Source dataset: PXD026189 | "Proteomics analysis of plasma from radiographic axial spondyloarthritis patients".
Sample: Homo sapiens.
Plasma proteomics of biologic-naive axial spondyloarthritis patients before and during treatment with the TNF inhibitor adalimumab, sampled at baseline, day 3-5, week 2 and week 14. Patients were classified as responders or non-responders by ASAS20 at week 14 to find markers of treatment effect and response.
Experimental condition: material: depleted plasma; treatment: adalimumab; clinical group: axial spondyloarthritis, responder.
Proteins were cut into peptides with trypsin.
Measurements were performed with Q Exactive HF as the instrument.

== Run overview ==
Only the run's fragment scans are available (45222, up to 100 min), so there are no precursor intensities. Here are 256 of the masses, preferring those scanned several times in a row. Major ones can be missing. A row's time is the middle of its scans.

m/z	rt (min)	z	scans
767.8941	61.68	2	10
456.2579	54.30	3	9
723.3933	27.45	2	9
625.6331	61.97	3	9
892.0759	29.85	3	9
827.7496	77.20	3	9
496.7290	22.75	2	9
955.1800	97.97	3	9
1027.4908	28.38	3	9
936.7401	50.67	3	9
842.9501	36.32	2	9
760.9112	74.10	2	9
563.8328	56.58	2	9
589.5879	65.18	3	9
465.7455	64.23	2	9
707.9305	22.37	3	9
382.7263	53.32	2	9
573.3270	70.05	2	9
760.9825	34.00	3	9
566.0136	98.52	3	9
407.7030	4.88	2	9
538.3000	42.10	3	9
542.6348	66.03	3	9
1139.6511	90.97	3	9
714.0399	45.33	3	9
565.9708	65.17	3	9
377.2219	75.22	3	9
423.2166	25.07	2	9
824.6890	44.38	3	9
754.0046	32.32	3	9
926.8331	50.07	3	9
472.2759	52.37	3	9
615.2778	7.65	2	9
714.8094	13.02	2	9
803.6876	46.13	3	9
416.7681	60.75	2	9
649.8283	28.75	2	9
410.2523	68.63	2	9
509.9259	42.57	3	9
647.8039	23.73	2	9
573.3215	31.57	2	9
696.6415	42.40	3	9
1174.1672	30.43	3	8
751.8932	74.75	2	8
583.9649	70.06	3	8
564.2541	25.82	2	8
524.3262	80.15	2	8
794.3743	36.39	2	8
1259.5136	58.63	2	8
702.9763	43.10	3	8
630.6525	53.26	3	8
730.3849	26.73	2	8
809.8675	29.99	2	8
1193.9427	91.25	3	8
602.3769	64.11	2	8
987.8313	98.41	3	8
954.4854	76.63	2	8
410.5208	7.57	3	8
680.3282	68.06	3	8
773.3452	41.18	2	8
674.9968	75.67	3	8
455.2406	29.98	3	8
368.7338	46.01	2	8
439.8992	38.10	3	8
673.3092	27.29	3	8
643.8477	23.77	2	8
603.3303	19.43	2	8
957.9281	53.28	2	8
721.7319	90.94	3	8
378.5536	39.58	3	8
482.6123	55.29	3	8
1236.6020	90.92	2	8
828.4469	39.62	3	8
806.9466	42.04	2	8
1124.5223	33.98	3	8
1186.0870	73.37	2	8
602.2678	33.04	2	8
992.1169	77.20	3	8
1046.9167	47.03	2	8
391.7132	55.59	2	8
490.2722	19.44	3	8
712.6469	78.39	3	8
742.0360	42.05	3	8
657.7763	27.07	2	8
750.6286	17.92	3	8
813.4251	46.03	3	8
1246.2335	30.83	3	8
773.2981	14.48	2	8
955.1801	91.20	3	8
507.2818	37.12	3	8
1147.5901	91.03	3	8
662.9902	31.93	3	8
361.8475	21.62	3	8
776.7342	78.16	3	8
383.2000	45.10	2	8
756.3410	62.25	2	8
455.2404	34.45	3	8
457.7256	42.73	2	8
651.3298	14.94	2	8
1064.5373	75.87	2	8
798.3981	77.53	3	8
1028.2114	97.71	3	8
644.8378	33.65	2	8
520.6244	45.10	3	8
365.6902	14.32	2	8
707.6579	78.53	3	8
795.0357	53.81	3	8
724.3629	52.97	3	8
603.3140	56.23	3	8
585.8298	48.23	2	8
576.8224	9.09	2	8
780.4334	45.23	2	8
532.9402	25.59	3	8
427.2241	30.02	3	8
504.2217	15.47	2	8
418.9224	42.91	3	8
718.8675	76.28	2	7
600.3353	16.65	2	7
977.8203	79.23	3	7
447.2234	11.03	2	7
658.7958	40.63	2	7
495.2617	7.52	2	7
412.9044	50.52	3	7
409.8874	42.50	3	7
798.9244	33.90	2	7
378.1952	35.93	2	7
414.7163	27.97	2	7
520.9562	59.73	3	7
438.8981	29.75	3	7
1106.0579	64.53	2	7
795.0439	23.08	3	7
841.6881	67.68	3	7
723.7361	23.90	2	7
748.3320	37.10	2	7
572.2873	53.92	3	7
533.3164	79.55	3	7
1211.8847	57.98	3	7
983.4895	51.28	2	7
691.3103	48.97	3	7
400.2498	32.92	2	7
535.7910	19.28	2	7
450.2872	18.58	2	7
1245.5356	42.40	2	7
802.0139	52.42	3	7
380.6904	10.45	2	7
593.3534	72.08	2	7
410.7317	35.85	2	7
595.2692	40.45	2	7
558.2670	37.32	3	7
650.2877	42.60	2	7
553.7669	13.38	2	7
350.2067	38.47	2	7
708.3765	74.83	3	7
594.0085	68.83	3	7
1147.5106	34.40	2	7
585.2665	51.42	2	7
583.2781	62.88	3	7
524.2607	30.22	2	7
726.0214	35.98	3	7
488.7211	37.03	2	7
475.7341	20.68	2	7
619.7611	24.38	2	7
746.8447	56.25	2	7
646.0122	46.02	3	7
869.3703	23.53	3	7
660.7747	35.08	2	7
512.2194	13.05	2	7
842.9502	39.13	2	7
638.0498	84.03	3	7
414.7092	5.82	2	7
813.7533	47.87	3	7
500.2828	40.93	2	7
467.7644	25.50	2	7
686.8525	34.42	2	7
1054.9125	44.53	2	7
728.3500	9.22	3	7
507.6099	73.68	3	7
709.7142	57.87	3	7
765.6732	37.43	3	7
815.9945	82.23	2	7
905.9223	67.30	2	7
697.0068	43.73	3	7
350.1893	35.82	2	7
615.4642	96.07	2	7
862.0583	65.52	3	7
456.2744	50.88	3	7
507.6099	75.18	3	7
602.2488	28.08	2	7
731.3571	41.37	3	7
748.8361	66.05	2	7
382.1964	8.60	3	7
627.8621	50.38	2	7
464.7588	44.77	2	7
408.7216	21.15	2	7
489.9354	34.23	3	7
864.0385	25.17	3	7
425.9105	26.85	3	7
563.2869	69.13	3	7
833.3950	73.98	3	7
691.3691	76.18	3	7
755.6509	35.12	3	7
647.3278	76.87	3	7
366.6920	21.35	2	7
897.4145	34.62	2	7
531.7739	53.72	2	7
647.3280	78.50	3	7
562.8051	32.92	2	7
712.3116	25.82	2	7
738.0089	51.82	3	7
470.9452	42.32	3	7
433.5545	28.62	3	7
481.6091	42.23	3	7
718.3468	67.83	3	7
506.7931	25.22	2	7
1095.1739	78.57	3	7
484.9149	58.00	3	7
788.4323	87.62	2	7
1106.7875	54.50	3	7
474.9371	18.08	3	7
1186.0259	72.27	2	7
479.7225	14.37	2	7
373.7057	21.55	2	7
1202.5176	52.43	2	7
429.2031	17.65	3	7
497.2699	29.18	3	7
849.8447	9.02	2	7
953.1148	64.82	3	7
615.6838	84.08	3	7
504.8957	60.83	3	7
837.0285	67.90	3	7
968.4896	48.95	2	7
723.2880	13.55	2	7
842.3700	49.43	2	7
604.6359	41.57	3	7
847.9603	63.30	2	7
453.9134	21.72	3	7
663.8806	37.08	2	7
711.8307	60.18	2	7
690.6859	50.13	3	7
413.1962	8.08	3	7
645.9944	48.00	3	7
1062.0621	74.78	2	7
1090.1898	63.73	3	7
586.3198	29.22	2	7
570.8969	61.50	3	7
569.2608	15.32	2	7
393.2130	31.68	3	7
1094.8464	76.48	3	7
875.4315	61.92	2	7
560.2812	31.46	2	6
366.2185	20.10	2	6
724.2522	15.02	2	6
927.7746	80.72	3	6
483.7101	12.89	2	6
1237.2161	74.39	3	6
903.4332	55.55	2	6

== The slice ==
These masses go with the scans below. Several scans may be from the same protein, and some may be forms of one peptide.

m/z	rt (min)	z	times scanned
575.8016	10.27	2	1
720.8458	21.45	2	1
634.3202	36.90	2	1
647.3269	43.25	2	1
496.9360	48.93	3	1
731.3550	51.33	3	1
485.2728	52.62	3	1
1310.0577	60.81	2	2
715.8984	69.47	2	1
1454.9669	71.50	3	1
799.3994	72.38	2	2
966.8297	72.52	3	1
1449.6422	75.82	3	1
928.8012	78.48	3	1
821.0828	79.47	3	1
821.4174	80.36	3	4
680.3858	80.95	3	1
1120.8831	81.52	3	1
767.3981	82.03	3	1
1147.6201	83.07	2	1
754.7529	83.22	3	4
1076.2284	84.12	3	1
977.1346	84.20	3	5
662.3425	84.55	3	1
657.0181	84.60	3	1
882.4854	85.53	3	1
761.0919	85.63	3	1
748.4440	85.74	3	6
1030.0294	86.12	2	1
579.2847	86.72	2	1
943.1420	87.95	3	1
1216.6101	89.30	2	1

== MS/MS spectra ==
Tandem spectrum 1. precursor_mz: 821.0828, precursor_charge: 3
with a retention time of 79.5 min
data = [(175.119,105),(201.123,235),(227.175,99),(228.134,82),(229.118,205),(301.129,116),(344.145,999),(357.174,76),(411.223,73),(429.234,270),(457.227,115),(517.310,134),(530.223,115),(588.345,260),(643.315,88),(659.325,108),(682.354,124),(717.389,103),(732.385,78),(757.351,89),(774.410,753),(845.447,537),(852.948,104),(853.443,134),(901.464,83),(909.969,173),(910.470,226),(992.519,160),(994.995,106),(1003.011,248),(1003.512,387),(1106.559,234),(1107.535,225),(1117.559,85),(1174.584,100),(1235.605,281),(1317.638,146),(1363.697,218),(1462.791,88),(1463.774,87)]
Assigned peaks: 175.119 = y1 +R | 517.310 = y4 +TLQ | 588.345 = y5 +A | 717.389 = y6 +E | 774.410 = y7 +G | 845.447 = y8 +A | 992.519 = y9 +F | 1106.559 = y10 +N | 1235.605 = y11 +E | 1363.697 = y12 +K | 682.354 = y12^2+ | 852.948 = y15^2+ +LEV | 909.969 = y16^2+ +N | 1003.011 = y17^2+ +W | 1174.584 = y20^2+ +DDI | 229.118 = b2 +ID | 344.145 = b3 +D | 457.227 = b4 +I | 643.315 = b5 +W | 757.351 = b6 +N | 901.464 = y16-17^2+ | 201.123 = a2 | 429.234 = a4 | 228.134 = internal-NL | 301.129 = internal-WN | 357.174 = internal-NLE | 530.223 = internal-DDIW | 853.443 = y15^2+ isotope | 910.470 = y16^2+ isotope | 1003.512 = y17^2+ isotope
Proposed peptide: IDDIWNLEVKENFAGEATLQR
Certainty: confident, 99%

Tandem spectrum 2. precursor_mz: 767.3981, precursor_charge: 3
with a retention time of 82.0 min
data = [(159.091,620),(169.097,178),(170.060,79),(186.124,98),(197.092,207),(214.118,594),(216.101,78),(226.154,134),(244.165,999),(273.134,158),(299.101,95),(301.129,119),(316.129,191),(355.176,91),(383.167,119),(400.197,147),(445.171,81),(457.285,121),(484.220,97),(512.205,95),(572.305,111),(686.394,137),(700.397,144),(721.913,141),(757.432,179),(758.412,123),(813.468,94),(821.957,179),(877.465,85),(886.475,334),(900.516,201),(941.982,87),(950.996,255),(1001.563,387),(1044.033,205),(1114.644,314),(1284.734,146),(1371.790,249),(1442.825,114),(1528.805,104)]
Assigned peaks: 244.165 = y2 +PK | 572.305 = y5 +DNV | 700.397 = y6 +K | 900.516 = y8 +SL | 1001.563 = y9 +T | 1114.644 = y10 +L | 1371.790 = y13 +SGL | 686.394 = y13^2+ | 1442.825 = y14 +A | 721.913 = y14^2+ | 757.432 = y15^2+ +A | 821.957 = y16^2+ +E | 886.475 = y17^2+ +E | 950.996 = y18^2+ +E | 1044.033 = y19^2+ +W | 214.118 = b2 +VN | 400.197 = b3 +W | 226.154 = y2-18 | 877.465 = y17-18^2+ | 941.982 = y18-18^2+ | 197.092 = b2-17 | 383.167 = b3-17 | 186.124 = a2 | 273.134 = internal-NW-28 | 301.129 = internal-NW | 316.129 = internal-WE | 445.171 = internal-WEE | 159.091 = imm W
Proposed peptide: VNWEEEAASGLLTSLKDNVPK
Certainty: confident, 99%

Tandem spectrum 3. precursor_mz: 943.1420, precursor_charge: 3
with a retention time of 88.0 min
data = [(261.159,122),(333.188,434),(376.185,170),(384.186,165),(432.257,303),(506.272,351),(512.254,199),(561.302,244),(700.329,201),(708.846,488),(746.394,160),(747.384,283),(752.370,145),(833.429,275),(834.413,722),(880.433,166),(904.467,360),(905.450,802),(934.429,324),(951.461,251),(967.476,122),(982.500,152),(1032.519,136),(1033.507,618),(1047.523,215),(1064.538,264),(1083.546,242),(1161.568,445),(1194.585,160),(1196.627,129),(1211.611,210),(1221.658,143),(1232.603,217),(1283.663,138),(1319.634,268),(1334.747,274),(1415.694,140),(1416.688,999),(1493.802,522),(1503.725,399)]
Assigned peaks: 333.188 = y3 +SAR | 432.257 = y4 +V | 561.302 = y5 +Q(+0.98) | 747.384 = y6 +W | 834.413 = y7 +S | 905.450 = y8 +A | 1033.507 = y9 +Q | 1161.568 = y10 +Q | 1232.603 = y11 +A | 1319.634 = y12 +S | 1416.688 = y13 +P | 708.846 = y13^2+ | 1503.725 = y14 +S | 752.370 = y14^2+ | 376.185 = b3 +IDF | 880.433 = b7 | 951.461 = b8 +A | 1064.538 = b9 +L | 1211.611 = b10 +F | 700.329 = b6-17 | 934.429 = b8-17 | 1047.523 = b9-17 | 1194.585 = b10-17 | 261.159 = internal-FL | 384.186 = internal-PSAQ
Proposed peptide: IDFLNNYALFLSPSAQQASWQ(+0.98)VSAR
Certainty: confident, 98%

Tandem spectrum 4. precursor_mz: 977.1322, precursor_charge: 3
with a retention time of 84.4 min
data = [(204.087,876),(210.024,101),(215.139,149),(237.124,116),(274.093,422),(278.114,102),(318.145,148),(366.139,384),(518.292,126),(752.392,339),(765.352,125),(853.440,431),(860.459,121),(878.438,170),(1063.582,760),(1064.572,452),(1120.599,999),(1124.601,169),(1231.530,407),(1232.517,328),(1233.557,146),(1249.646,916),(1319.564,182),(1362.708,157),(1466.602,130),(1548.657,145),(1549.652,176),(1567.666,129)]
Assigned peaks: 518.292 = y5 | 752.392 = y7 +SF | 853.440 = y8 +T | 1063.582 = y10 +PL | 1120.599 = y11 +G | 1249.646 = y12 +E | 1362.708 = y13 +I | 1232.517 = b11 | 1319.564 = b12 +S | 1466.602 = b13 +F | 1567.666 = b14 +T | 1549.652 = b14-18 | 215.139 = internal-TI
Proposed peptide: FSDEGTHESQ(+0.98)ISFTIEGPLTSFGLSNK
Certainty: tentative, 60%
Close rivals: FSDEGTHESQISFTIEGPLTSFGLSNK via the M+1 peak (doubtful, 15%)
The extra dalton could be deamidation or an isotope peak.

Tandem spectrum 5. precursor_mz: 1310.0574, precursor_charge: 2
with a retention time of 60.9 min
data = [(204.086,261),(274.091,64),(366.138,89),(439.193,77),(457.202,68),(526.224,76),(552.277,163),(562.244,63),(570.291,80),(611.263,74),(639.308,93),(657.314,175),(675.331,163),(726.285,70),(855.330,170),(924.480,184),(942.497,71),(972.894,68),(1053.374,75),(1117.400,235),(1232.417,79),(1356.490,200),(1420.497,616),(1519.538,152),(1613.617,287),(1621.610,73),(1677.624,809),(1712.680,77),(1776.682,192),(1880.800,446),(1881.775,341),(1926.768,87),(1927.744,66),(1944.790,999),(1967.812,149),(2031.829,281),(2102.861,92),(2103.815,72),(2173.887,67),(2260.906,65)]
Assigned peaks: 611.263 = y5 | 726.285 = y6 +D | 855.330 = y7 +E | 1117.400 = y9 +M(+15.99)D | 1232.417 = y10 +D | 1420.497 = y12 +GM | 1519.538 = y13 +V | 1677.624 = y15 +GT | 1776.682 = y16 +V | 1944.790 = y18 +PA | 972.894 = y18^2+ | 2031.829 = y19 +S | 2102.861 = y20 +A | 2173.887 = y21 +A | 2260.906 = y22 +S | 675.331 = b8 | 942.497 = b11 +PAV | 1356.490 = y12-64 | 1613.617 = y15-64 | 1926.768 = y18-18 | 1927.744 = y18-17 | 1967.812 = y19-64 | 570.291 = b7-18 | 657.314 = b8-18 | 924.480 = b11-18
Proposed peptide: GISTSAASPAVGTVGMDM(+15.99)DEDDDFSK
Certainty: confident, 99%

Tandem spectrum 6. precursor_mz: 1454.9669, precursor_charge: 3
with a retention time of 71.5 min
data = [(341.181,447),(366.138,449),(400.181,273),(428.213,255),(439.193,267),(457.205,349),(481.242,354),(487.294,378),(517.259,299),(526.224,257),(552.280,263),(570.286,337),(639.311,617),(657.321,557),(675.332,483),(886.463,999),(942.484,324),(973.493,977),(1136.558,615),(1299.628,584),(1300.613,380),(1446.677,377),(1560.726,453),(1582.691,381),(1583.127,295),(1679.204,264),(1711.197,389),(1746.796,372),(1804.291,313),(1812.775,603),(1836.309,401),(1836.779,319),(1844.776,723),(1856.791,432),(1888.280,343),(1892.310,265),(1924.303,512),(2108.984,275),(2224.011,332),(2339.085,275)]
Compared with scan 5, this peptide measures about 1743.78 Da heavier. Recurring here: that scan's b8 and b11. Moved by the same mass, divided by the ion's charge: that scan's y18^2+ to 1844.776 (y32^2+ here).
Assigned peaks: 487.294 = y4 | 886.463 = y8 | 973.493 = y9 +S | 1136.558 = y10 +Y | 1299.628 = y11 +Y | 1446.677 = y12 +F | 1560.726 = y13 +N | 1746.796 = y14 +W | 2108.984 = y17 +FSK | 2224.011 = y18 +D | 2339.085 = y19 +D | 1711.197 = y29^2+ | 1844.776 = y32^2+ +PAV | 1888.280 = y33^2+ +S | 517.259 = b6 | 675.332 = b8 +AS | 942.484 = b11 +PAV | 1679.204 = y29-64^2+ | 1812.775 = y32-64^2+ | 1836.309 = y32-17^2+ | 341.181 = b4-18 | 428.213 = b5-18 | 570.286 = b7-18 | 657.321 = b8-18 | 400.181 = internal-SPQS
Proposed peptide: GISTSAASPAVGTVGM(+15.99)DM(+15.99)DEDDDFSKWNFYYSPQSSPDKK
Certainty: fairly confident, 90%

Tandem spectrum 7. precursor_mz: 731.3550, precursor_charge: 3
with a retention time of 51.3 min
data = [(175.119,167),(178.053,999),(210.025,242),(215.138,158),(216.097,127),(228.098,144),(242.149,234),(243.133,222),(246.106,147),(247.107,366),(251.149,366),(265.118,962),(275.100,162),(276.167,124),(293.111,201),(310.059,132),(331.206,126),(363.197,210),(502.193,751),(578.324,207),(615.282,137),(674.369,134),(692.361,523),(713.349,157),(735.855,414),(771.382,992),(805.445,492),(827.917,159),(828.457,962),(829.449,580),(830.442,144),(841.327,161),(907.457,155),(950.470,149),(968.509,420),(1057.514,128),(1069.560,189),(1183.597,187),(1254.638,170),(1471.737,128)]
Assigned peaks: 175.119 = y1 +R | 276.167 = y2 +T | 363.197 = y3 +S | 578.324 = y5 +SK | 692.361 = y6 +N | 805.445 = y7 +L | 968.509 = y8 +Y | 1069.560 = y9 +T | 1183.597 = y10 +N | 1254.638 = y11 +A | 735.855 = y13^2+ +SE | 771.382 = y14^2+ +A | 827.917 = y15^2+ +I | 950.470 = y18^2+ +SGT | 293.111 = b2 +EY | 275.100 = b2-18 | 265.118 = a2 | 215.138 = internal-TI | 216.097 = internal-NT | 228.098 = internal-SGT-18 | 246.106 = internal-SGT
Proposed peptide: EYSGTIASEANTYLNSKSTR
Certainty: confident, 99%

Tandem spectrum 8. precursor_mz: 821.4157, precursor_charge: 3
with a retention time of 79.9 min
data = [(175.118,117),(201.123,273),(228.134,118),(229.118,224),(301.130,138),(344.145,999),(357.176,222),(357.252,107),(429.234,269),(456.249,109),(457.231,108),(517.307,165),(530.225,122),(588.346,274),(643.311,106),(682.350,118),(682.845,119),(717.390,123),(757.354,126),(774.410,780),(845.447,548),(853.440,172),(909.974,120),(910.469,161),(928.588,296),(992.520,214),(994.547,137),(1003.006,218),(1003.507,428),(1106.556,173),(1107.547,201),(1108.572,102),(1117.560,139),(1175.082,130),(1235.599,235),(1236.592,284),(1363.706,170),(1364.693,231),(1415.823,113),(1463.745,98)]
Relative to scan 1, this peptide measures about 1.00 Da heavier. Recurring here: that scan's b6, y1, y4, y5, y6, y7, y8 and y9. Shifted by that mass, divided by the ion's charge: that scan's y10 to 1107.547, y11 to 1236.592, y12 to 1364.693, y12^2+ to 682.845, y15^2+ to 853.440.
Assigned peaks: 175.118 = y1 +R | 517.307 = y4 +TLQ | 588.346 = y5 +A | 717.390 = y6 +E | 774.410 = y7 +G | 845.447 = y8 +A | 992.520 = y9 +F | 1107.547 = y10 +N(+0.98) | 1236.592 = y11 +E | 1364.693 = y12 +K | 682.845 = y12^2+ | 1463.745 = y13 +V | 853.440 = y15^2+ +LE | 910.469 = y16^2+ +N | 1003.507 = y17^2+ +W | 1117.560 = y19^2+ +DI | 1175.082 = y20^2+ +D | 229.118 = b2 +ID | 344.145 = b3 +D | 457.231 = b4 +I | 643.311 = b5 +W | 757.354 = b6 +N | 1108.572 = y19-18^2+ | 201.123 = a2 | 429.234 = a4 | 228.134 = internal-NL | 301.130 = internal-WN | 357.176 = internal-NLE | 456.249 = internal-NLEV | 530.225 = internal-DDIW
Proposed peptide: IDDIWNLEVKEN(+0.98)FAGEATLQR
Certainty: fairly confident, 95%

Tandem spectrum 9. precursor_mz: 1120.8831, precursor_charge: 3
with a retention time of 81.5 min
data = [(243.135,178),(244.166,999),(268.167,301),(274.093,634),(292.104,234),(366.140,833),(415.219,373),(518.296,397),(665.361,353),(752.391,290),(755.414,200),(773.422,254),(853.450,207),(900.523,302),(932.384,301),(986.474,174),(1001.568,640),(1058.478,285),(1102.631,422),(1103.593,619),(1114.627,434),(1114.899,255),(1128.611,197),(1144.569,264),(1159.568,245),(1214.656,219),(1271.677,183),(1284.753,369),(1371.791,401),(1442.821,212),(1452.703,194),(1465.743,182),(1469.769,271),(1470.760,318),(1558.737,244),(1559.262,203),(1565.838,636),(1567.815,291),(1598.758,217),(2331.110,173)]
Relative to scan 2, this peptide measures about 1060.45 Da heavier. The peaks in common include scan 2's y2, y8, y9, y10, y13 and y14.
Assigned peaks: 244.166 = y2 +PK | 900.523 = y8 | 1001.568 = y9 +T | 1114.627 = y10 +L | 1284.753 = y12 +GL | 1371.791 = y13 +S | 1442.821 = y14 +A | 1271.677 = y23^2+ | 932.384 = b8 | 1159.568 = b10 +KV | 1452.703 = b26^2+ | 1559.262 = b28^2+ +NV | 1598.758 = b29-18^2+ | 1114.899 = precursor-18^3+
Proposed peptide: ESDEETQIKVN(+0.98)WEEEAASGLLTSLKDNVPK
Certainty: leaning, 70%

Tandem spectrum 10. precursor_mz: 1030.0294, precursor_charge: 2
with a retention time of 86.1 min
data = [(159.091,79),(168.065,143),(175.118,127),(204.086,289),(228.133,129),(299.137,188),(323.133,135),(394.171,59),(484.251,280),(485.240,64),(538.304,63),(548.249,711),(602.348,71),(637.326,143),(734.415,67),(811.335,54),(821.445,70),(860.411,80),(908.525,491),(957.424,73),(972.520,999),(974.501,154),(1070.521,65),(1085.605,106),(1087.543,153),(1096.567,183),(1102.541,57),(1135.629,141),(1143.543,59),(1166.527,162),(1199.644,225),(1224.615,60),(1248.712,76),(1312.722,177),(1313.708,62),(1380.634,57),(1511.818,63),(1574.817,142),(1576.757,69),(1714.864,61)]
Assigned peaks: 175.118 = y1 +R | 548.249 = y4 +PEM(+15.99) | 972.520 = y8 | 1085.605 = y9 +I | 1199.644 = y10 +N | 1312.722 = y11 +L | 1574.817 = y13 +DF | 485.240 = b5 | 860.411 = b8 +DFL | 1087.543 = b10 +NI | 1511.818 = b14 | 484.251 = y4-64 | 908.525 = y8-64 | 957.424 = b9-17 | 1070.521 = b10-17 | 228.133 = internal-NL
Proposed peptide: GEANLDFLNIPLTIPEM(+15.99)R
Certainty: fairly confident, 85%

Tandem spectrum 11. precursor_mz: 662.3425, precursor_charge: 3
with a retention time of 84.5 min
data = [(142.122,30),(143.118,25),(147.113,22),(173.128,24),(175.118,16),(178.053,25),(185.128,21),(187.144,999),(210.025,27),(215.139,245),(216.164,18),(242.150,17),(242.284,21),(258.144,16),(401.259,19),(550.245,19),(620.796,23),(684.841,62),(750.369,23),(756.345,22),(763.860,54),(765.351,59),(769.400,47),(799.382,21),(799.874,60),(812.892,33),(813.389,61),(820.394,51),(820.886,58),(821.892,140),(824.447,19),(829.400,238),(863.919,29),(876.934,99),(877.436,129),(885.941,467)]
Assigned peaks: 147.113 = y1 +K | 684.841 = y12^2+ | 750.369 = y13^2+ +M | 829.400 = y15^2+ +GT | 885.941 = y16^2+ +L | 215.139 = b2 +TI | 258.144 = y2-17 | 820.394 = y15-18^2+ | 820.886 = y15-17^2+ | 876.934 = y16-18^2+ | 877.436 = y16-17^2+ | 187.144 = a2 | 185.128 = internal-AL | 242.150 = internal-LQ
Proposed peptide: TILGTMPAFEVSLQALQK with a calcium ion in place of two protons (+37.947 Da) (unlocalised)
Certainty: tentative, 40%

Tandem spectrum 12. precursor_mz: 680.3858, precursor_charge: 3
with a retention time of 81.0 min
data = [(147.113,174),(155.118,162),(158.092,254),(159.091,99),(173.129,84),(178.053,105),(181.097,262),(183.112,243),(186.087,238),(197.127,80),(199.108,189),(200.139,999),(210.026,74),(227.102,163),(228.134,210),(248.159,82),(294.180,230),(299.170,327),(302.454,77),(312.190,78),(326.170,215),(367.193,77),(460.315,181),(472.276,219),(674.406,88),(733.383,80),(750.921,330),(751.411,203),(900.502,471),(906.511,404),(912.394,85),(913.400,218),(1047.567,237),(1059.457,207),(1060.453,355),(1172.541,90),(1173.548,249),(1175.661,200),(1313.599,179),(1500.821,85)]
Assigned peaks: 147.113 = y1 +K | 248.159 = y2 +T | 460.315 = y4 +VL | 674.406 = y6 +VD | 900.502 = y8 +PE | 1047.567 = y9 +F | 1175.661 = y10 +K | 1500.821 = y13 +PEV | 750.921 = y13^2+ | 906.511 = y16^2+ +PTL | 228.134 = b2 +NL | 200.139 = a2 | 181.097 = internal-PT-18 | 199.108 = internal-PT | 227.102 = internal-PE | 294.180 = internal-LPT-18 | 312.190 = internal-LPT | 326.170 = internal-PEV
Proposed peptide: NLPTLPEVKFPEVDVLTK
Certainty: confident, 99%

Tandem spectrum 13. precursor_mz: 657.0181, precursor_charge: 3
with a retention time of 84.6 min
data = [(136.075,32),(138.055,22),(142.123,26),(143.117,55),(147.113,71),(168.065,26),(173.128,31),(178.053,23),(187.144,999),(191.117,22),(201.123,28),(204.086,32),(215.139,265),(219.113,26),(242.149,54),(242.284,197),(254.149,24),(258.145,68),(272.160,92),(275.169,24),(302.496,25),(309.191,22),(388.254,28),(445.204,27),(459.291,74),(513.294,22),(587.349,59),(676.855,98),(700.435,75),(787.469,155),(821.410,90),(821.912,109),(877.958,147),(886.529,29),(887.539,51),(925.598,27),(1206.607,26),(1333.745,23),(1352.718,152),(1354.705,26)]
Assigned peaks: 147.113 = y1 +K | 275.169 = y2 +Q | 388.254 = y3 +L | 459.291 = y4 +A | 587.349 = y5 +Q | 700.435 = y6 +L | 787.469 = y7 +S | 886.529 = y8 +V | 1352.718 = y12 | 676.855 = y12^2+ | 821.410 = y15^2+ +GTM | 877.958 = y16^2+ +L | 215.139 = b2 +TI | 258.145 = y2-17 | 187.144 = a2 | 173.128 = internal-SL-28 | 191.117 = internal-AF-28 | 201.123 = internal-SL | 219.113 = internal-AF | 242.149 = internal-LQ | 254.149 = internal-LGT-18 | 272.160 = internal-LGT | 821.912 = y15^2+ isotope
Proposed peptide: TILGTMPAFEVSLQALQK with a sodium ion in place of a proton (+21.982 Da) (unlocalised)
Certainty: fairly confident, 90%

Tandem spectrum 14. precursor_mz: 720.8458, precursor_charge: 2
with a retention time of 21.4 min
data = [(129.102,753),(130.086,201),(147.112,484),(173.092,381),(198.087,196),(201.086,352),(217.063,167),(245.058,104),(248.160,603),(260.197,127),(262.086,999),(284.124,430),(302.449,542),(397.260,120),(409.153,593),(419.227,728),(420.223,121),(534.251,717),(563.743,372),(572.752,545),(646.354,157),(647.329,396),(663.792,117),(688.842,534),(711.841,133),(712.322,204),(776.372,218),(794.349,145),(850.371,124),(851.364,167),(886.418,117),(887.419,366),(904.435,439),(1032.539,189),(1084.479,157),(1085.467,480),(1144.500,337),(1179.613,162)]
Assigned peaks: 147.112 = y1 +K | 248.160 = y2 +T | 419.227 = y4 +GN | 534.251 = y5 +N(+0.98) | 647.329 = y6 +L | 776.372 = y7 +E | 904.435 = y8 +Q | 1032.539 = y9 +K | 1179.613 = y10 +F | 262.086 = b2 +M(+15.99)N | 409.153 = b3 +F | 794.349 = b6 +KQE | 129.102 = y1-18 | 130.086 = y1-17 | 886.418 = y8-18 | 887.419 = y8-17 | 198.087 = b2-64 | 245.058 = b2-17 | 688.842 = precursor-64^2+ | 711.841 = precursor-18^2+ | 712.322 = precursor-17^2+
Proposed peptide: M(+15.99)NFKQELN(+0.98)GNTK
Certainty: fairly confident, 95%

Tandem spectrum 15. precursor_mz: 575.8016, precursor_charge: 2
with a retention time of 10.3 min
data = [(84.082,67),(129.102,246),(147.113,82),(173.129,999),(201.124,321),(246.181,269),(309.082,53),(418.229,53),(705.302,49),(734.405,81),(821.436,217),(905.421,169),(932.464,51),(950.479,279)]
Assigned peaks: 147.113 = y1 +K | 246.181 = y2 +V | 418.229 = y4 +GD | 734.405 = y7 +STK | 821.436 = y8 +S | 950.479 = y9 +E | 201.124 = b2 +SI | 905.421 = b9 | 129.102 = y1-18 | 932.464 = y9-18 | 173.129 = a2 | 84.082 = imm K-17
Proposed peptide: SIESSTKGDVK
Certainty: confident, 99%

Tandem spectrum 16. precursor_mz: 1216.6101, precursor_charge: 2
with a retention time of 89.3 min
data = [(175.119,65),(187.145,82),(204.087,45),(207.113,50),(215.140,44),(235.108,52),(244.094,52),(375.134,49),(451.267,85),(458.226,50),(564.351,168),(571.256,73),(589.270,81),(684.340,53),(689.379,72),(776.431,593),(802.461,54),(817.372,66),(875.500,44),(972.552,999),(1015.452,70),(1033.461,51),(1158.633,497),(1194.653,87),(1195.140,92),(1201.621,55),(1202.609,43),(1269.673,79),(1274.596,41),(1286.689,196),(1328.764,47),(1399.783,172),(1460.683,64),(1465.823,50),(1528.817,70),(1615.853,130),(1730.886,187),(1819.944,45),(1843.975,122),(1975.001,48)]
Assigned peaks: 175.119 = y1 +R | 451.267 = y3 +YL | 564.351 = y4 +I | 776.431 = y6 +PD | 875.500 = y7 +V | 972.552 = y8 +P | 1158.633 = y9 +W | 1286.689 = y10 +Q | 1399.783 = y11 +L | 1528.817 = y12 +E | 1615.853 = y13 +S | 1730.886 = y14 +N(+0.98) | 1843.975 = y15 +L | 1975.001 = y16 +M | 215.140 = b2 +TI | 458.226 = b4 +DQ | 589.270 = b5 +M | 817.372 = b7 +LN(+0.98) | 1033.461 = b9 +SE | 1274.596 = b11 +LQ | 1460.683 = b12 +W | 1269.673 = y10-17 | 571.256 = b5-18 | 684.340 = b6-18 | 1015.452 = b9-18 | 187.145 = a2 | 244.094 = internal-DQ | 375.134 = internal-DQM
Proposed peptide: TIDQMLN(+0.98)SELQWPVPDIYLR
Certainty: confident, 99%

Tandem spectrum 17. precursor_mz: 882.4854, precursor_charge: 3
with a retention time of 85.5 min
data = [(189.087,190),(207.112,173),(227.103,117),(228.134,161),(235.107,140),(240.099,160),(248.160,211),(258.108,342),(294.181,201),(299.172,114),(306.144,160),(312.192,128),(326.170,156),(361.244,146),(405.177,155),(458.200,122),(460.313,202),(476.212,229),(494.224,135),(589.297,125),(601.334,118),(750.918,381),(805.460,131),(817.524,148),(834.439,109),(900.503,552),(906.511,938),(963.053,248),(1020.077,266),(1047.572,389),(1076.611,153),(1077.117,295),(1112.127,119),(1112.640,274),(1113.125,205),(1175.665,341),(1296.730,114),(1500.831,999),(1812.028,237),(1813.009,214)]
Relative to scan 12, this peptide measures about 606.30 Da heavier. Shared peaks include that scan's y2, y4, y8, y9, y10, y13, y13^2+ and y16^2+. Moved by the same mass: that scan's b2 to 834.439 (b8 here).
Assigned peaks: 248.160 = y2 +TK | 361.244 = y3 +L | 460.313 = y4 +V | 900.503 = y8 | 1047.572 = y9 +F | 1175.665 = y10 +K | 1500.831 = y13 +PEV | 750.918 = y13^2+ | 1812.028 = y16 +PTL | 906.511 = y16^2+ | 963.053 = y17^2+ +L | 1020.077 = y18^2+ +N | 1076.611 = y19^2+ +L | 1112.127 = y20^2+ +A | 189.087 = b2 +TS | 494.224 = b5 +SFA | 834.439 = b8 +LNL | 258.108 = b3-18 | 405.177 = b4-18 | 476.212 = b5-18 | 589.297 = b6-18 | 207.112 = internal-SF-28 | 227.103 = internal-PE | 228.134 = internal-LN | 235.107 = internal-SF | 294.181 = internal-LPT-18 | 299.172 = internal-ALN | 306.144 = internal-SFA | 312.192 = internal-LPT | 326.170 = internal-PEV | 601.334 = internal-PEVKF | 1077.117 = y19^2+ isotope
Proposed peptide: TSSFALNLPTLPEVKFPEVDVLTK
Certainty: confident, 99%

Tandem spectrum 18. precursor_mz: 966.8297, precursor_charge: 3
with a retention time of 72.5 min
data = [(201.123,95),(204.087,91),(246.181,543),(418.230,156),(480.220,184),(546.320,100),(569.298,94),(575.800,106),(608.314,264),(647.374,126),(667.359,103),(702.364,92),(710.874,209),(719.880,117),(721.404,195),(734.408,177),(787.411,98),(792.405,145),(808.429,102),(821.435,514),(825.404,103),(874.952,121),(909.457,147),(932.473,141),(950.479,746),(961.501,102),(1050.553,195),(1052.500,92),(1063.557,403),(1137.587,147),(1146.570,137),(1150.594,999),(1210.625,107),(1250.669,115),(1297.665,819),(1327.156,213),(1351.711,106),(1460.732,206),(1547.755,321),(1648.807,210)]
Relative to scan 15, the neutral mass is about 1747.88 Da heavier. The peaks in common include that scan's y2, y4, y7, y8 and y9.
Assigned peaks: 246.181 = y2 +VK | 418.230 = y4 +GD | 546.320 = y5 +K | 647.374 = y6 +T | 734.408 = y7 +S | 821.435 = y8 +S | 950.479 = y9 +E | 1063.557 = y10 +I | 1150.594 = y11 +S | 575.800 = y11^2+ | 1297.665 = y12 +F | 1460.732 = y13 +Y | 1547.755 = y14 +S | 1648.807 = y15 +T | 480.220 = b5 | 608.314 = b6 +K | 721.404 = b7 +L | 808.429 = b8 +S | 1050.553 = b10 +LE | 1137.587 = b11 +S | 569.298 = b11^2+ | 1250.669 = b12 +L | 1351.711 = b13 +T | 719.880 = b14^2+ +S | 874.952 = b16^2+ +YF | 1327.156 = b25^2+ | 932.473 = y9-18 | 667.359 = b13-18^2+ | 710.874 = b14-18^2+ | 792.405 = b15-18^2+ | 909.457 = b17-18^2+ | 201.123 = internal-LS
Proposed peptide: GAVDHKLSLESLTSYFSIESSTKGDVK
Certainty: confident, 99%

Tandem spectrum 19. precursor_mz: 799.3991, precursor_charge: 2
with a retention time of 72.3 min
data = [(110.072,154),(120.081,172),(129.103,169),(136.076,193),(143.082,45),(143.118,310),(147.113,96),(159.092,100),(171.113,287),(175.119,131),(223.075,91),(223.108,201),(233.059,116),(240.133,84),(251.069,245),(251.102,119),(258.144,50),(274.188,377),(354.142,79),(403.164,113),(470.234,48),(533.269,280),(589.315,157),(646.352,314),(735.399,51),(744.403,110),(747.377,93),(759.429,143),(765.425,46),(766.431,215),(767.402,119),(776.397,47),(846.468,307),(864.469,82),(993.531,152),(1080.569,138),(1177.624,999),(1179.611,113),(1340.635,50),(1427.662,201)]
Assigned peaks: 175.119 = y1 +R | 274.188 = y2 +V | 533.269 = y5 +GSD | 646.352 = y6 +L | 759.429 = y7 +I | 846.468 = y8 +S | 993.531 = y9 +F | 1080.569 = y10 +S | 1177.624 = y11 +P | 589.315 = y11^2+ | 1340.635 = y12 +M(+31.99) | 171.113 = b2 +AV | 258.144 = b3 +S | 240.133 = b3-18 | 403.164 = b4-18 | 143.118 = a2 | 223.075 = internal-SM(+31.99)-28 | 233.059 = internal-SM(+31.99)-18 | 251.069 = internal-SM(+31.99) | 120.081 = imm F
Proposed peptide: AVSM(+31.99)PSFSILGSDVR
Certainty: fairly confident, 90%

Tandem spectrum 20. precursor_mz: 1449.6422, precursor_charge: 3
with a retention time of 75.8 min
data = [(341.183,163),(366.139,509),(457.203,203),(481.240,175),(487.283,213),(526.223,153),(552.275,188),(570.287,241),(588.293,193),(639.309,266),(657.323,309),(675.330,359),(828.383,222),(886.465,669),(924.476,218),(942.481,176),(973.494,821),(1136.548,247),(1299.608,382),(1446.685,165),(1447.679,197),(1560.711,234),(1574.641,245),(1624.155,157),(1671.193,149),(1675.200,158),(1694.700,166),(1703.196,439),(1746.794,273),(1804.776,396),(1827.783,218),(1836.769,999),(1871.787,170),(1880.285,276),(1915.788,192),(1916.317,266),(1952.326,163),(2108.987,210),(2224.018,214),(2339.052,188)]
Assigned peaks: 487.283 = y4 | 886.465 = y8 | 973.494 = y9 +S | 1136.548 = y10 +Y | 1299.608 = y11 +Y | 1446.685 = y12 +F | 1560.711 = y13 +N | 1746.794 = y14 +W | 2108.987 = y17 +FSK | 2224.018 = y18 +D | 2339.052 = y19 +D | 1574.641 = y26^2+ | 1624.155 = y27^2+ +V | 1703.196 = y29^2+ +GT | 1836.769 = y32^2+ +PAV | 1880.285 = y33^2+ +S | 1915.788 = y34^2+ +A | 588.293 = b7 | 675.330 = b8 +S | 942.481 = b11 +PAV | 1671.193 = y29-64^2+ | 1694.700 = y29-17^2+ | 1804.776 = y32-64^2+ | 1827.783 = y32-18^2+ | 1871.787 = y33-17^2+ | 341.183 = b4-18 | 570.287 = b7-18 | 657.323 = b8-18 | 924.476 = b11-18 | 1447.679 = y12 isotope
Proposed peptide: GISTSAASPAVGTVGM(+15.99)DMDEDDDFSKWNFYYSPQSSPDKK
Certainty: tentative, 45%
Close rivals: GISTSAASPAVGTVGMDM(+15.99)DEDDDFSKWNFYYSPQSSPDKK (tentative, 45%)
The peaks do not settle the modification site.

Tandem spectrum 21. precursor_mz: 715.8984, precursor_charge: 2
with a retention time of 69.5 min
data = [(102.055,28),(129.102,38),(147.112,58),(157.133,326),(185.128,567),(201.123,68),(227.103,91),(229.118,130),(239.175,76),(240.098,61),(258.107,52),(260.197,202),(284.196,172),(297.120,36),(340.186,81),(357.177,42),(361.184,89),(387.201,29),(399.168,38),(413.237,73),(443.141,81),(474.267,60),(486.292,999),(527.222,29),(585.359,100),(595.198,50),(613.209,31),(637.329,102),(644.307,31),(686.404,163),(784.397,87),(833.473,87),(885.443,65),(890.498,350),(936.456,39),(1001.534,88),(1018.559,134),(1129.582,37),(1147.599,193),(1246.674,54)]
Assigned peaks: 147.112 = y1 +K | 260.197 = y2 +I | 486.292 = y4 +PE | 585.359 = y5 +V | 686.404 = y6 +T | 833.473 = y7 +F | 890.498 = y8 +G | 1018.559 = y9 +Q | 1147.599 = y10 +E | 1246.674 = y11 +V | 185.128 = b2 +AL | 284.196 = b3 +V | 413.237 = b4 +E | 129.102 = y1-18 | 1001.534 = y9-17 | 1129.582 = y10-18 | 157.133 = a2 | 201.123 = internal-TV | 227.103 = internal-PE | 229.118 = internal-VE | 240.098 = internal-EQ-18 | 258.107 = internal-EQ | 340.186 = internal-PEI | 357.177 = internal-VEQ | 102.055 = imm E
Proposed peptide: ALVEQGFTVPEIK
Certainty: confident, 99%

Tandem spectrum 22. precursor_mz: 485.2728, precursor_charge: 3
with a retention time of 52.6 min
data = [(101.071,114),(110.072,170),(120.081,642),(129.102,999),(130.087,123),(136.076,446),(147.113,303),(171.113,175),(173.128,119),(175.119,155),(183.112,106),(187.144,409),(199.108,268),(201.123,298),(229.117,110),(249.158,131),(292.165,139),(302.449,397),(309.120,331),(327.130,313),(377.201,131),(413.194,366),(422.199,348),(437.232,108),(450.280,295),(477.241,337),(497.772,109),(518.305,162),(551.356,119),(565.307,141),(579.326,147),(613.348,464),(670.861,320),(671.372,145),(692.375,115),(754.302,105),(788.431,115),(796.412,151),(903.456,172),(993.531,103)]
Assigned peaks: 147.113 = y1 +K | 551.356 = y4 +IYK | 613.348 = y9^2+ | 670.861 = y10^2+ +D | 229.117 = b2 +LD | 903.456 = b7 | 129.102 = y1-18 | 130.087 = y1-17 | 201.123 = a2 | 120.081 = imm F | 136.076 = imm Y
Proposed peptide: LDFREIQ(+0.98)IYKK
Certainty: leaning, 75%

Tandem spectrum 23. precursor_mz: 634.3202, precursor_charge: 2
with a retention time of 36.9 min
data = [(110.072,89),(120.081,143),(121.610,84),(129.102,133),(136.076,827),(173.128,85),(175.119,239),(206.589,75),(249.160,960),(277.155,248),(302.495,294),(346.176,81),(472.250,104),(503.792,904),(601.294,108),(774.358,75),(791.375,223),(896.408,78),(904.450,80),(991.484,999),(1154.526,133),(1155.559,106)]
Assigned peaks: 472.250 = y4 | 601.294 = y5 +E | 791.375 = y6 +W(+3.99) | 904.450 = y7 +L | 991.484 = y8 +S | 277.155 = b2 +IY | 129.102 = y1-18 | 346.176 = b3-18 | 249.160 = a2 | 110.072 = imm H | 136.076 = imm Y
Proposed peptide: IYSLW(+3.99)EHSTK
Certainty: fairly confident, 90%

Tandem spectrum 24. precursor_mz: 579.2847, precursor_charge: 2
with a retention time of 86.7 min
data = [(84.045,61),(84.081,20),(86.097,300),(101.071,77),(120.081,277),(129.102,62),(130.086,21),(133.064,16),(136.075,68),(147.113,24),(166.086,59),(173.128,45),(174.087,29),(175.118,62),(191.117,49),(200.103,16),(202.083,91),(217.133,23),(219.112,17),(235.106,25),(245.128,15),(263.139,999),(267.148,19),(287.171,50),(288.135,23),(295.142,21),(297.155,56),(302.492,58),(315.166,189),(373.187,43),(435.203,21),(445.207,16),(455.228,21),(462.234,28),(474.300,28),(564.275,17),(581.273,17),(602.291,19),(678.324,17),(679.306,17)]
Assigned peaks: 166.086 = y1 +F | 263.139 = y2 +P | 202.083 = b2 +NS | 315.166 = b3 +L | 462.234 = b4 +F | 245.128 = y2-18 | 373.187 = y3-18 | 297.155 = b3-18 | 445.207 = b4-17 | 678.324 = b6-18 | 679.306 = b6-17 | 174.087 = a2 | 287.171 = a3 | 200.103 = internal-AQ | 235.106 = internal-FS | 267.148 = internal-FF-28 | 295.142 = internal-FF | 84.045 = imm Q-17 | 86.097 = imm L/I | 101.071 = imm Q | 120.081 = imm F
Proposed peptide: NSLFFSAQPF
Certainty: confident, 99%

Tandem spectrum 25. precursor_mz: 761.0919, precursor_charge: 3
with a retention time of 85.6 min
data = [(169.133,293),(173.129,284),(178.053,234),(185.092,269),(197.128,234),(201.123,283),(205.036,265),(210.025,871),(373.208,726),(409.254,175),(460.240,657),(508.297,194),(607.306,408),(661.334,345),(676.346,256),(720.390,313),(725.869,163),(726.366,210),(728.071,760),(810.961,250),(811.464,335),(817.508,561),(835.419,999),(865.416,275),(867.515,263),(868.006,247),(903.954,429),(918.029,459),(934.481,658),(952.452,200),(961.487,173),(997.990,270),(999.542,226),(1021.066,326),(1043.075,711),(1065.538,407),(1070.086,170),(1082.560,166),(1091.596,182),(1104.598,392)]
Assigned peaks: 508.297 = y4 | 817.508 = y7 +PVL | 409.254 = y7^2+ | 810.961 = y14^2+ | 867.515 = y15^2+ +L | 918.029 = y16^2+ +T | 999.542 = y17^2+ +Y | 1043.075 = y18^2+ +S | 1091.596 = y19^2+ +P | 728.071 = y19^3+ | 197.128 = b2 +VP | 169.133 = a2 | 811.464 = y14^2+ isotope
Proposed peptide: VPSYTLILPSLELPVLHVPR plus a calcium ion in place of two protons (+37.947 Da), site not determined
Certainty: tentative, 40%

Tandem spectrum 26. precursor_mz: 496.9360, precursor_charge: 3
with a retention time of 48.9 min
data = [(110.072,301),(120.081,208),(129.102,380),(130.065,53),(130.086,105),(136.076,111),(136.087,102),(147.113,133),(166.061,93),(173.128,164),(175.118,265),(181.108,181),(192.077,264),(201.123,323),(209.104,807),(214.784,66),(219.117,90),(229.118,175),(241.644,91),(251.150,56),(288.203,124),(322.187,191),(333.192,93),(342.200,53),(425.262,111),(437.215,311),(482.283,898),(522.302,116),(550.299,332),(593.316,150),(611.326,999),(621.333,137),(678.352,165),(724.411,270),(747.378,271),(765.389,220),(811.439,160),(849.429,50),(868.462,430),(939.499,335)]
Assigned peaks: 175.118 = y1 +R | 288.203 = y2 +L | 425.262 = y3 +H | 482.283 = y4 +G | 241.644 = y4^2+ | 611.326 = y5 +E | 724.411 = y6 +L | 811.439 = y7 +S | 868.462 = y8 +G | 939.499 = y9 +A | 209.104 = b2 +AH | 322.187 = b3 +L | 437.215 = b4 +D | 550.299 = b5 +I | 621.333 = b6 +A | 678.352 = b7 +G | 765.389 = b8 +S | 593.316 = y5-18 | 747.378 = b8-18 | 181.108 = a2 | 522.302 = a5 | 173.128 = internal-SL-28 | 201.123 = internal-SL | 229.118 = internal-LD | 251.150 = internal-HL | 342.200 = internal-LDI | 110.072 = imm H
Proposed peptide: AHLDIAGSLEGHLR
Certainty: confident, 99%

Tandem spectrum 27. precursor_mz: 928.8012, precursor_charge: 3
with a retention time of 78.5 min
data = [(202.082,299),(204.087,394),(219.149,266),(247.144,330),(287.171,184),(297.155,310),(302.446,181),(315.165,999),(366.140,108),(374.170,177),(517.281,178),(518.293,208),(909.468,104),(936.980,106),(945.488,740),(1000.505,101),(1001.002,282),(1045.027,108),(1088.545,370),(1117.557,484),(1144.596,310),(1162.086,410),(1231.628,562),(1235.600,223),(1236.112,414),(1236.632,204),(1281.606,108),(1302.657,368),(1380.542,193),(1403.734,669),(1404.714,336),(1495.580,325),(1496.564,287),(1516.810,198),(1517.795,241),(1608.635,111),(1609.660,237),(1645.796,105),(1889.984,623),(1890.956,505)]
Compared with scan 24, this peptide measures about 1626.83 Da heavier. Recurring here: scan 24's b2 and b3. Shifted by that mass: that scan's y2 to 1889.984 (y17 here).
Assigned peaks: 1144.596 = y10 | 1231.628 = y11 +S | 1302.657 = y12 +A | 1403.734 = y13 +T | 1516.810 = y14 +I | 1889.984 = y17 +PFE | 945.488 = y17^2+ | 1045.027 = y19^2+ +AQ | 1088.545 = y20^2+ +S | 1162.086 = y21^2+ +F | 1235.600 = y22^2+ +F | 202.082 = b2 +NS | 315.165 = b3 +L | 936.980 = y17-17^2+ | 1000.505 = y18-18^2+ | 1001.002 = y18-17^2+ | 297.155 = b3-18 | 287.171 = a3 | 374.170 = internal-PFE | 1236.112 = y22^2+ isotope
Proposed peptide: NSLFFSAQPFEITASTNNEGNLKVR
Certainty: fairly confident, 90%

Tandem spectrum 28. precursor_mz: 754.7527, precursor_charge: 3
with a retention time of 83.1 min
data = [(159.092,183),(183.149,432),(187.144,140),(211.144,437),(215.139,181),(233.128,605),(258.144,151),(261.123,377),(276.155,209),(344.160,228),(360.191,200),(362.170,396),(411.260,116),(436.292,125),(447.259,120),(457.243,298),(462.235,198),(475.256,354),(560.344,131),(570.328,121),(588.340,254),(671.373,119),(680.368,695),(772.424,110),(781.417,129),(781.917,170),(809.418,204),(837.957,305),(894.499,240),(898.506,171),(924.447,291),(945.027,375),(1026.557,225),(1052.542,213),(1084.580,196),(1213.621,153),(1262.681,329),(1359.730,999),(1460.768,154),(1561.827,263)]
Assigned peaks: 276.155 = y2 +EK | 462.235 = y3 +W | 809.418 = y6 +FSL | 924.447 = y7 +D | 1052.542 = y8 +K | 1262.681 = y10 +PL | 1359.730 = y11 +P | 680.368 = y11^2+ | 1460.768 = y12 +T | 1561.827 = y13 +T | 781.417 = y13^2+ | 837.957 = y14^2+ +I | 894.499 = y15^2+ +I | 945.027 = y16^2+ +T | 1026.557 = y17^2+ +Y | 211.144 = b2 +LP | 475.256 = b4 +YT | 588.340 = b5 +I | 258.144 = y2-18 | 457.243 = b4-18 | 570.328 = b5-18 | 183.149 = a2 | 447.259 = a4 | 560.344 = a5 | 187.144 = internal-TI-28 | 215.139 = internal-TI | 233.128 = internal-PY-28 | 261.123 = internal-PY | 344.160 = internal-PYT-18 | 362.170 = internal-PYT | 436.292 = internal-PPLK | 159.092 = imm W | 781.917 = y13^2+ isotope
Proposed peptide: LPYTIITTPPLKDFSLWEK
Certainty: confident, 99%

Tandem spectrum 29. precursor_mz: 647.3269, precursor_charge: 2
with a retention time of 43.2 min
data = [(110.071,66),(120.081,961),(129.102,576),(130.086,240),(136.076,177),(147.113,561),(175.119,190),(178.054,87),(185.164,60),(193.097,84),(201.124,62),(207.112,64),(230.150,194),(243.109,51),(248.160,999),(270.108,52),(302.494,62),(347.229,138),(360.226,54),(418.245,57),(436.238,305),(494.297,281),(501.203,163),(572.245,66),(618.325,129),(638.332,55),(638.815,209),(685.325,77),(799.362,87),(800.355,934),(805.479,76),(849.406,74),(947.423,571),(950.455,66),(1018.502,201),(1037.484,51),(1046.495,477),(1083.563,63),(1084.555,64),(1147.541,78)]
Assigned peaks: 147.113 = y1 +K | 248.160 = y2 +T | 347.229 = y3 +V | 494.297 = y4 +F | 501.203 = b4 | 572.245 = b5 +A | 685.325 = b6 +L | 800.355 = b7 +D | 947.423 = b8 +F | 1046.495 = b9 +V | 1147.541 = b10 +T | 129.102 = y1-18 | 130.086 = y1-17 | 230.150 = y2-18 | 1018.502 = a9 | 638.815 = precursor-17^2+ | 201.124 = internal-VT | 120.081 = imm F
Proposed peptide: N(+0.98)RNN(+0.98)ALDFVTK
Certainty: tentative, 45%
Close rivals: N(+0.98)RN(+0.98)NALDFVTK (tentative, 40%); NRN(+0.98)N(+0.98)ALDFVTK (doubtful, 15%)
The peaks do not settle the modification site.

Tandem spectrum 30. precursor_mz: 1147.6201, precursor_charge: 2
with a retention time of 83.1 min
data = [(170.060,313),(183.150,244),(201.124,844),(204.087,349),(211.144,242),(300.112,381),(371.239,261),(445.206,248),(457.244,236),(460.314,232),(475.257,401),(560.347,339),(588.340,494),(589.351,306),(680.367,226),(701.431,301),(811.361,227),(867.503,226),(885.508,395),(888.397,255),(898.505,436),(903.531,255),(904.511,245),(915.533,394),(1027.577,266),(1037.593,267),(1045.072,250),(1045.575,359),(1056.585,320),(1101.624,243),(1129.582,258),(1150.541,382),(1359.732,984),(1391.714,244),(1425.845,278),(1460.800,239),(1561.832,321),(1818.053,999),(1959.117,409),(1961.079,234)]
Assigned peaks: no ion series assigned
Proposed peptide: unidentified

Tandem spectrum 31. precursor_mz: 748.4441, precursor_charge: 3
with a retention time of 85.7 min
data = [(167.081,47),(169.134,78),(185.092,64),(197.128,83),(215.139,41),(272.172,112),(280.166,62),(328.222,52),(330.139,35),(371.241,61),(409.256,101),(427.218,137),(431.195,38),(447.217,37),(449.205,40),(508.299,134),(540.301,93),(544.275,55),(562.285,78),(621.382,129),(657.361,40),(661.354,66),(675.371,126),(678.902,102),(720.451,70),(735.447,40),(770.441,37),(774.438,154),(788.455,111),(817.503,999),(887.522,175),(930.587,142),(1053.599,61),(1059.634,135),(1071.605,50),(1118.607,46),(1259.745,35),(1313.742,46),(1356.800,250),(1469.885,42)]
Assigned peaks: 272.172 = y2 +PR | 371.241 = y3 +V | 508.299 = y4 +H | 621.382 = y5 +L | 720.451 = y6 +V | 817.503 = y7 +P | 409.256 = y7^2+ | 930.587 = y8 +L | 1059.634 = y9 +E | 1259.745 = y11 +SL | 1356.800 = y12 +P | 678.902 = y12^2+ | 1469.885 = y13 +L | 735.447 = y13^2+ | 197.128 = b2 +VP | 661.354 = b6 | 774.438 = b7 +I | 887.522 = b8 +L | 1071.605 = b10 +PS | 1313.742 = b12 +LE | 1053.599 = b10-18 | 169.134 = a2 | 167.081 = internal-PS-18 | 185.092 = internal-PS | 215.139 = internal-TL | 328.222 = internal-TLI | 427.218 = internal-PSLE | 449.205 = internal-PSYT | 540.301 = internal-PSLEL | 562.285 = internal-PSYTL | 675.371 = internal-PSYTLI
Proposed peptide: VPSYTLILPSLELPVLHVPR
Certainty: confident, 99%

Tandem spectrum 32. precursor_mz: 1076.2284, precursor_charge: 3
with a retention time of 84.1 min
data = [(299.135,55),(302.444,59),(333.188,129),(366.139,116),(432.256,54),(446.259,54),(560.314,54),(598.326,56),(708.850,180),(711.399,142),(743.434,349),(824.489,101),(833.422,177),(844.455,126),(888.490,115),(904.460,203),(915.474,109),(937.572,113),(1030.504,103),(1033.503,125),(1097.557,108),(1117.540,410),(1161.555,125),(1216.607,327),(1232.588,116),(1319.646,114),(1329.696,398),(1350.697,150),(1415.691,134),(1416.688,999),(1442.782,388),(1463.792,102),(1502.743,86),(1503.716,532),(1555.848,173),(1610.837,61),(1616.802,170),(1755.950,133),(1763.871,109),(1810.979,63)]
Relative to scan 3, this peptide measures about 399.26 Da heavier. Shared peaks include that scan's y4, y9, y10, y11, y12, y13, y13^2+ and y14. Moved by the same mass: that scan's b8 to 1350.697 (b12 here), b9 to 1463.792 (b13 here), b10 to 1610.837 (b14 here).
Assigned peaks: 333.188 = y3 +SAR | 432.256 = y4 +V | 560.314 = y5 +Q | 833.422 = y7 +SW | 904.460 = y8 +A | 1033.503 = y9 +Q(+0.98) | 1161.555 = y10 +Q | 1232.588 = y11 +A | 1319.646 = y12 +S | 1416.688 = y13 +P | 708.850 = y13^2+ | 1503.716 = y14 +S | 1616.802 = y15 +L | 1763.871 = y16 +F | 1350.697 = b12 | 1463.792 = b13 +L | 1610.837 = b14 +F | 1810.979 = b16 +LS
Proposed peptide: LTGKIDFLNNYALFLSPSAQQ(+0.98)ASWQVSAR
Certainty: confident, 98%

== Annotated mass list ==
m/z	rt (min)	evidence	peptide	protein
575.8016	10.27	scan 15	SIESSTKGDVK	APOB
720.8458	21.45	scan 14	M(+15.99)NFKQELN(+0.98)GNTK	APOB
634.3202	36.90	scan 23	IYSLW(+3.99)EHSTK	APOB
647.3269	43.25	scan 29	N(+0.98)RNN(+0.98)ALDFVTK (site uncertain)	APOB
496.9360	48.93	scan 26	AHLDIAGSLEGHLR	APOB
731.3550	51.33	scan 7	EYSGTIASEANTYLNSKSTR	APOB
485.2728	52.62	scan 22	LDFREIQ(+0.98)IYKK (uncertain)	APOB, if the peptide is right
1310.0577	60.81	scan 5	GISTSAASPAVGTVGMDM(+15.99)DEDDDFSK	APOB
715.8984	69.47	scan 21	ALVEQGFTVPEIK	APOB
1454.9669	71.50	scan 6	GISTSAASPAVGTVGM(+15.99)DM(+15.99)DEDDDFSKWNFYYSPQSSPDKK	APOB
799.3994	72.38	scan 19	AVSM(+31.99)PSFSILGSDVR	APOB
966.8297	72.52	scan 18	GAVDHKLSLESLTSYFSIESSTKGDVK	APOB
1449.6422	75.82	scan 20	GISTSAASPAVGTVGM(+15.99)DMDEDDDFSKWNFYYSPQSSPDKK (site uncertain)	APOB
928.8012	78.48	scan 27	NSLFFSAQPFEITASTNNEGNLKVR	APOB
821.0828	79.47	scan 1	IDDIWNLEVKENFAGEATLQR	APOB
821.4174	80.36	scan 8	IDDIWNLEVKEN(+0.98)FAGEATLQR	APOB
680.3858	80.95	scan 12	NLPTLPEVKFPEVDVLTK	APOB
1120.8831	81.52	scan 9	ESDEETQIKVN(+0.98)WEEEAASGLLTSLKDNVPK (uncertain)	APOB, if the peptide is right
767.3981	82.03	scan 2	VNWEEEAASGLLTSLKDNVPK	APOB
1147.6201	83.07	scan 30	unknown	-
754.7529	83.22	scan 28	LPYTIITTPPLKDFSLWEK	APOB
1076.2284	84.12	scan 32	LTGKIDFLNNYALFLSPSAQQ(+0.98)ASWQVSAR	APOB
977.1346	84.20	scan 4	FSDEGTHESQ(+0.98)ISFTIEGPLTSFGLSNK (uncertain)	APOB, if the peptide is right
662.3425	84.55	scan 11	TILGTMPAFEVSLQALQK + a calcium ion in place of two protons (+37.947 Da) (site open) (only a guess)	APOB, if the peptide is right
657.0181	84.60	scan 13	TILGTMPAFEVSLQALQK + a sodium ion in place of a proton (+21.982 Da) (site open)	APOB
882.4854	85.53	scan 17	TSSFALNLPTLPEVKFPEVDVLTK	APOB
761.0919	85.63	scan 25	VPSYTLILPSLELPVLHVPR + a calcium ion in place of two protons (+37.947 Da) (site open) (only a guess)	APOB, if the peptide is right
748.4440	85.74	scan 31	VPSYTLILPSLELPVLHVPR	APOB
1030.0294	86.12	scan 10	GEANLDFLNIPLTIPEM(+15.99)R	APOB
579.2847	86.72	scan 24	NSLFFSAQPF	APOB
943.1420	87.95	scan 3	IDFLNNYALFLSPSAQQASWQ(+0.98)VSAR	APOB
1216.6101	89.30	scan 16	TIDQMLN(+0.98)SELQWPVPDIYLR	APOB

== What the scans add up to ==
- Scans 1, 2, 3, 5, 6, 7, 8, 10, 12, 13, 14, 15, 16, 17, 18, 19, 20, 21, 23, 24, 26, 27, 28, 29, 31 and 32: 24 peptides of Apolipoprotein B-100 (APOB, P04114). These scans cover residues 2579-2609, 2675-2694, 3035-3059, 3064-3092, 3119-3155, 3211-3221, 3277-3311, 3438-3449, 3475-3501, 3508-3527, 3538-3568, 3657-3670, 3776-3799, 3996-4035 and 4056-4076 of its 4563 residues. Scans 4, 9, 11, 22 and 25 may belong here too.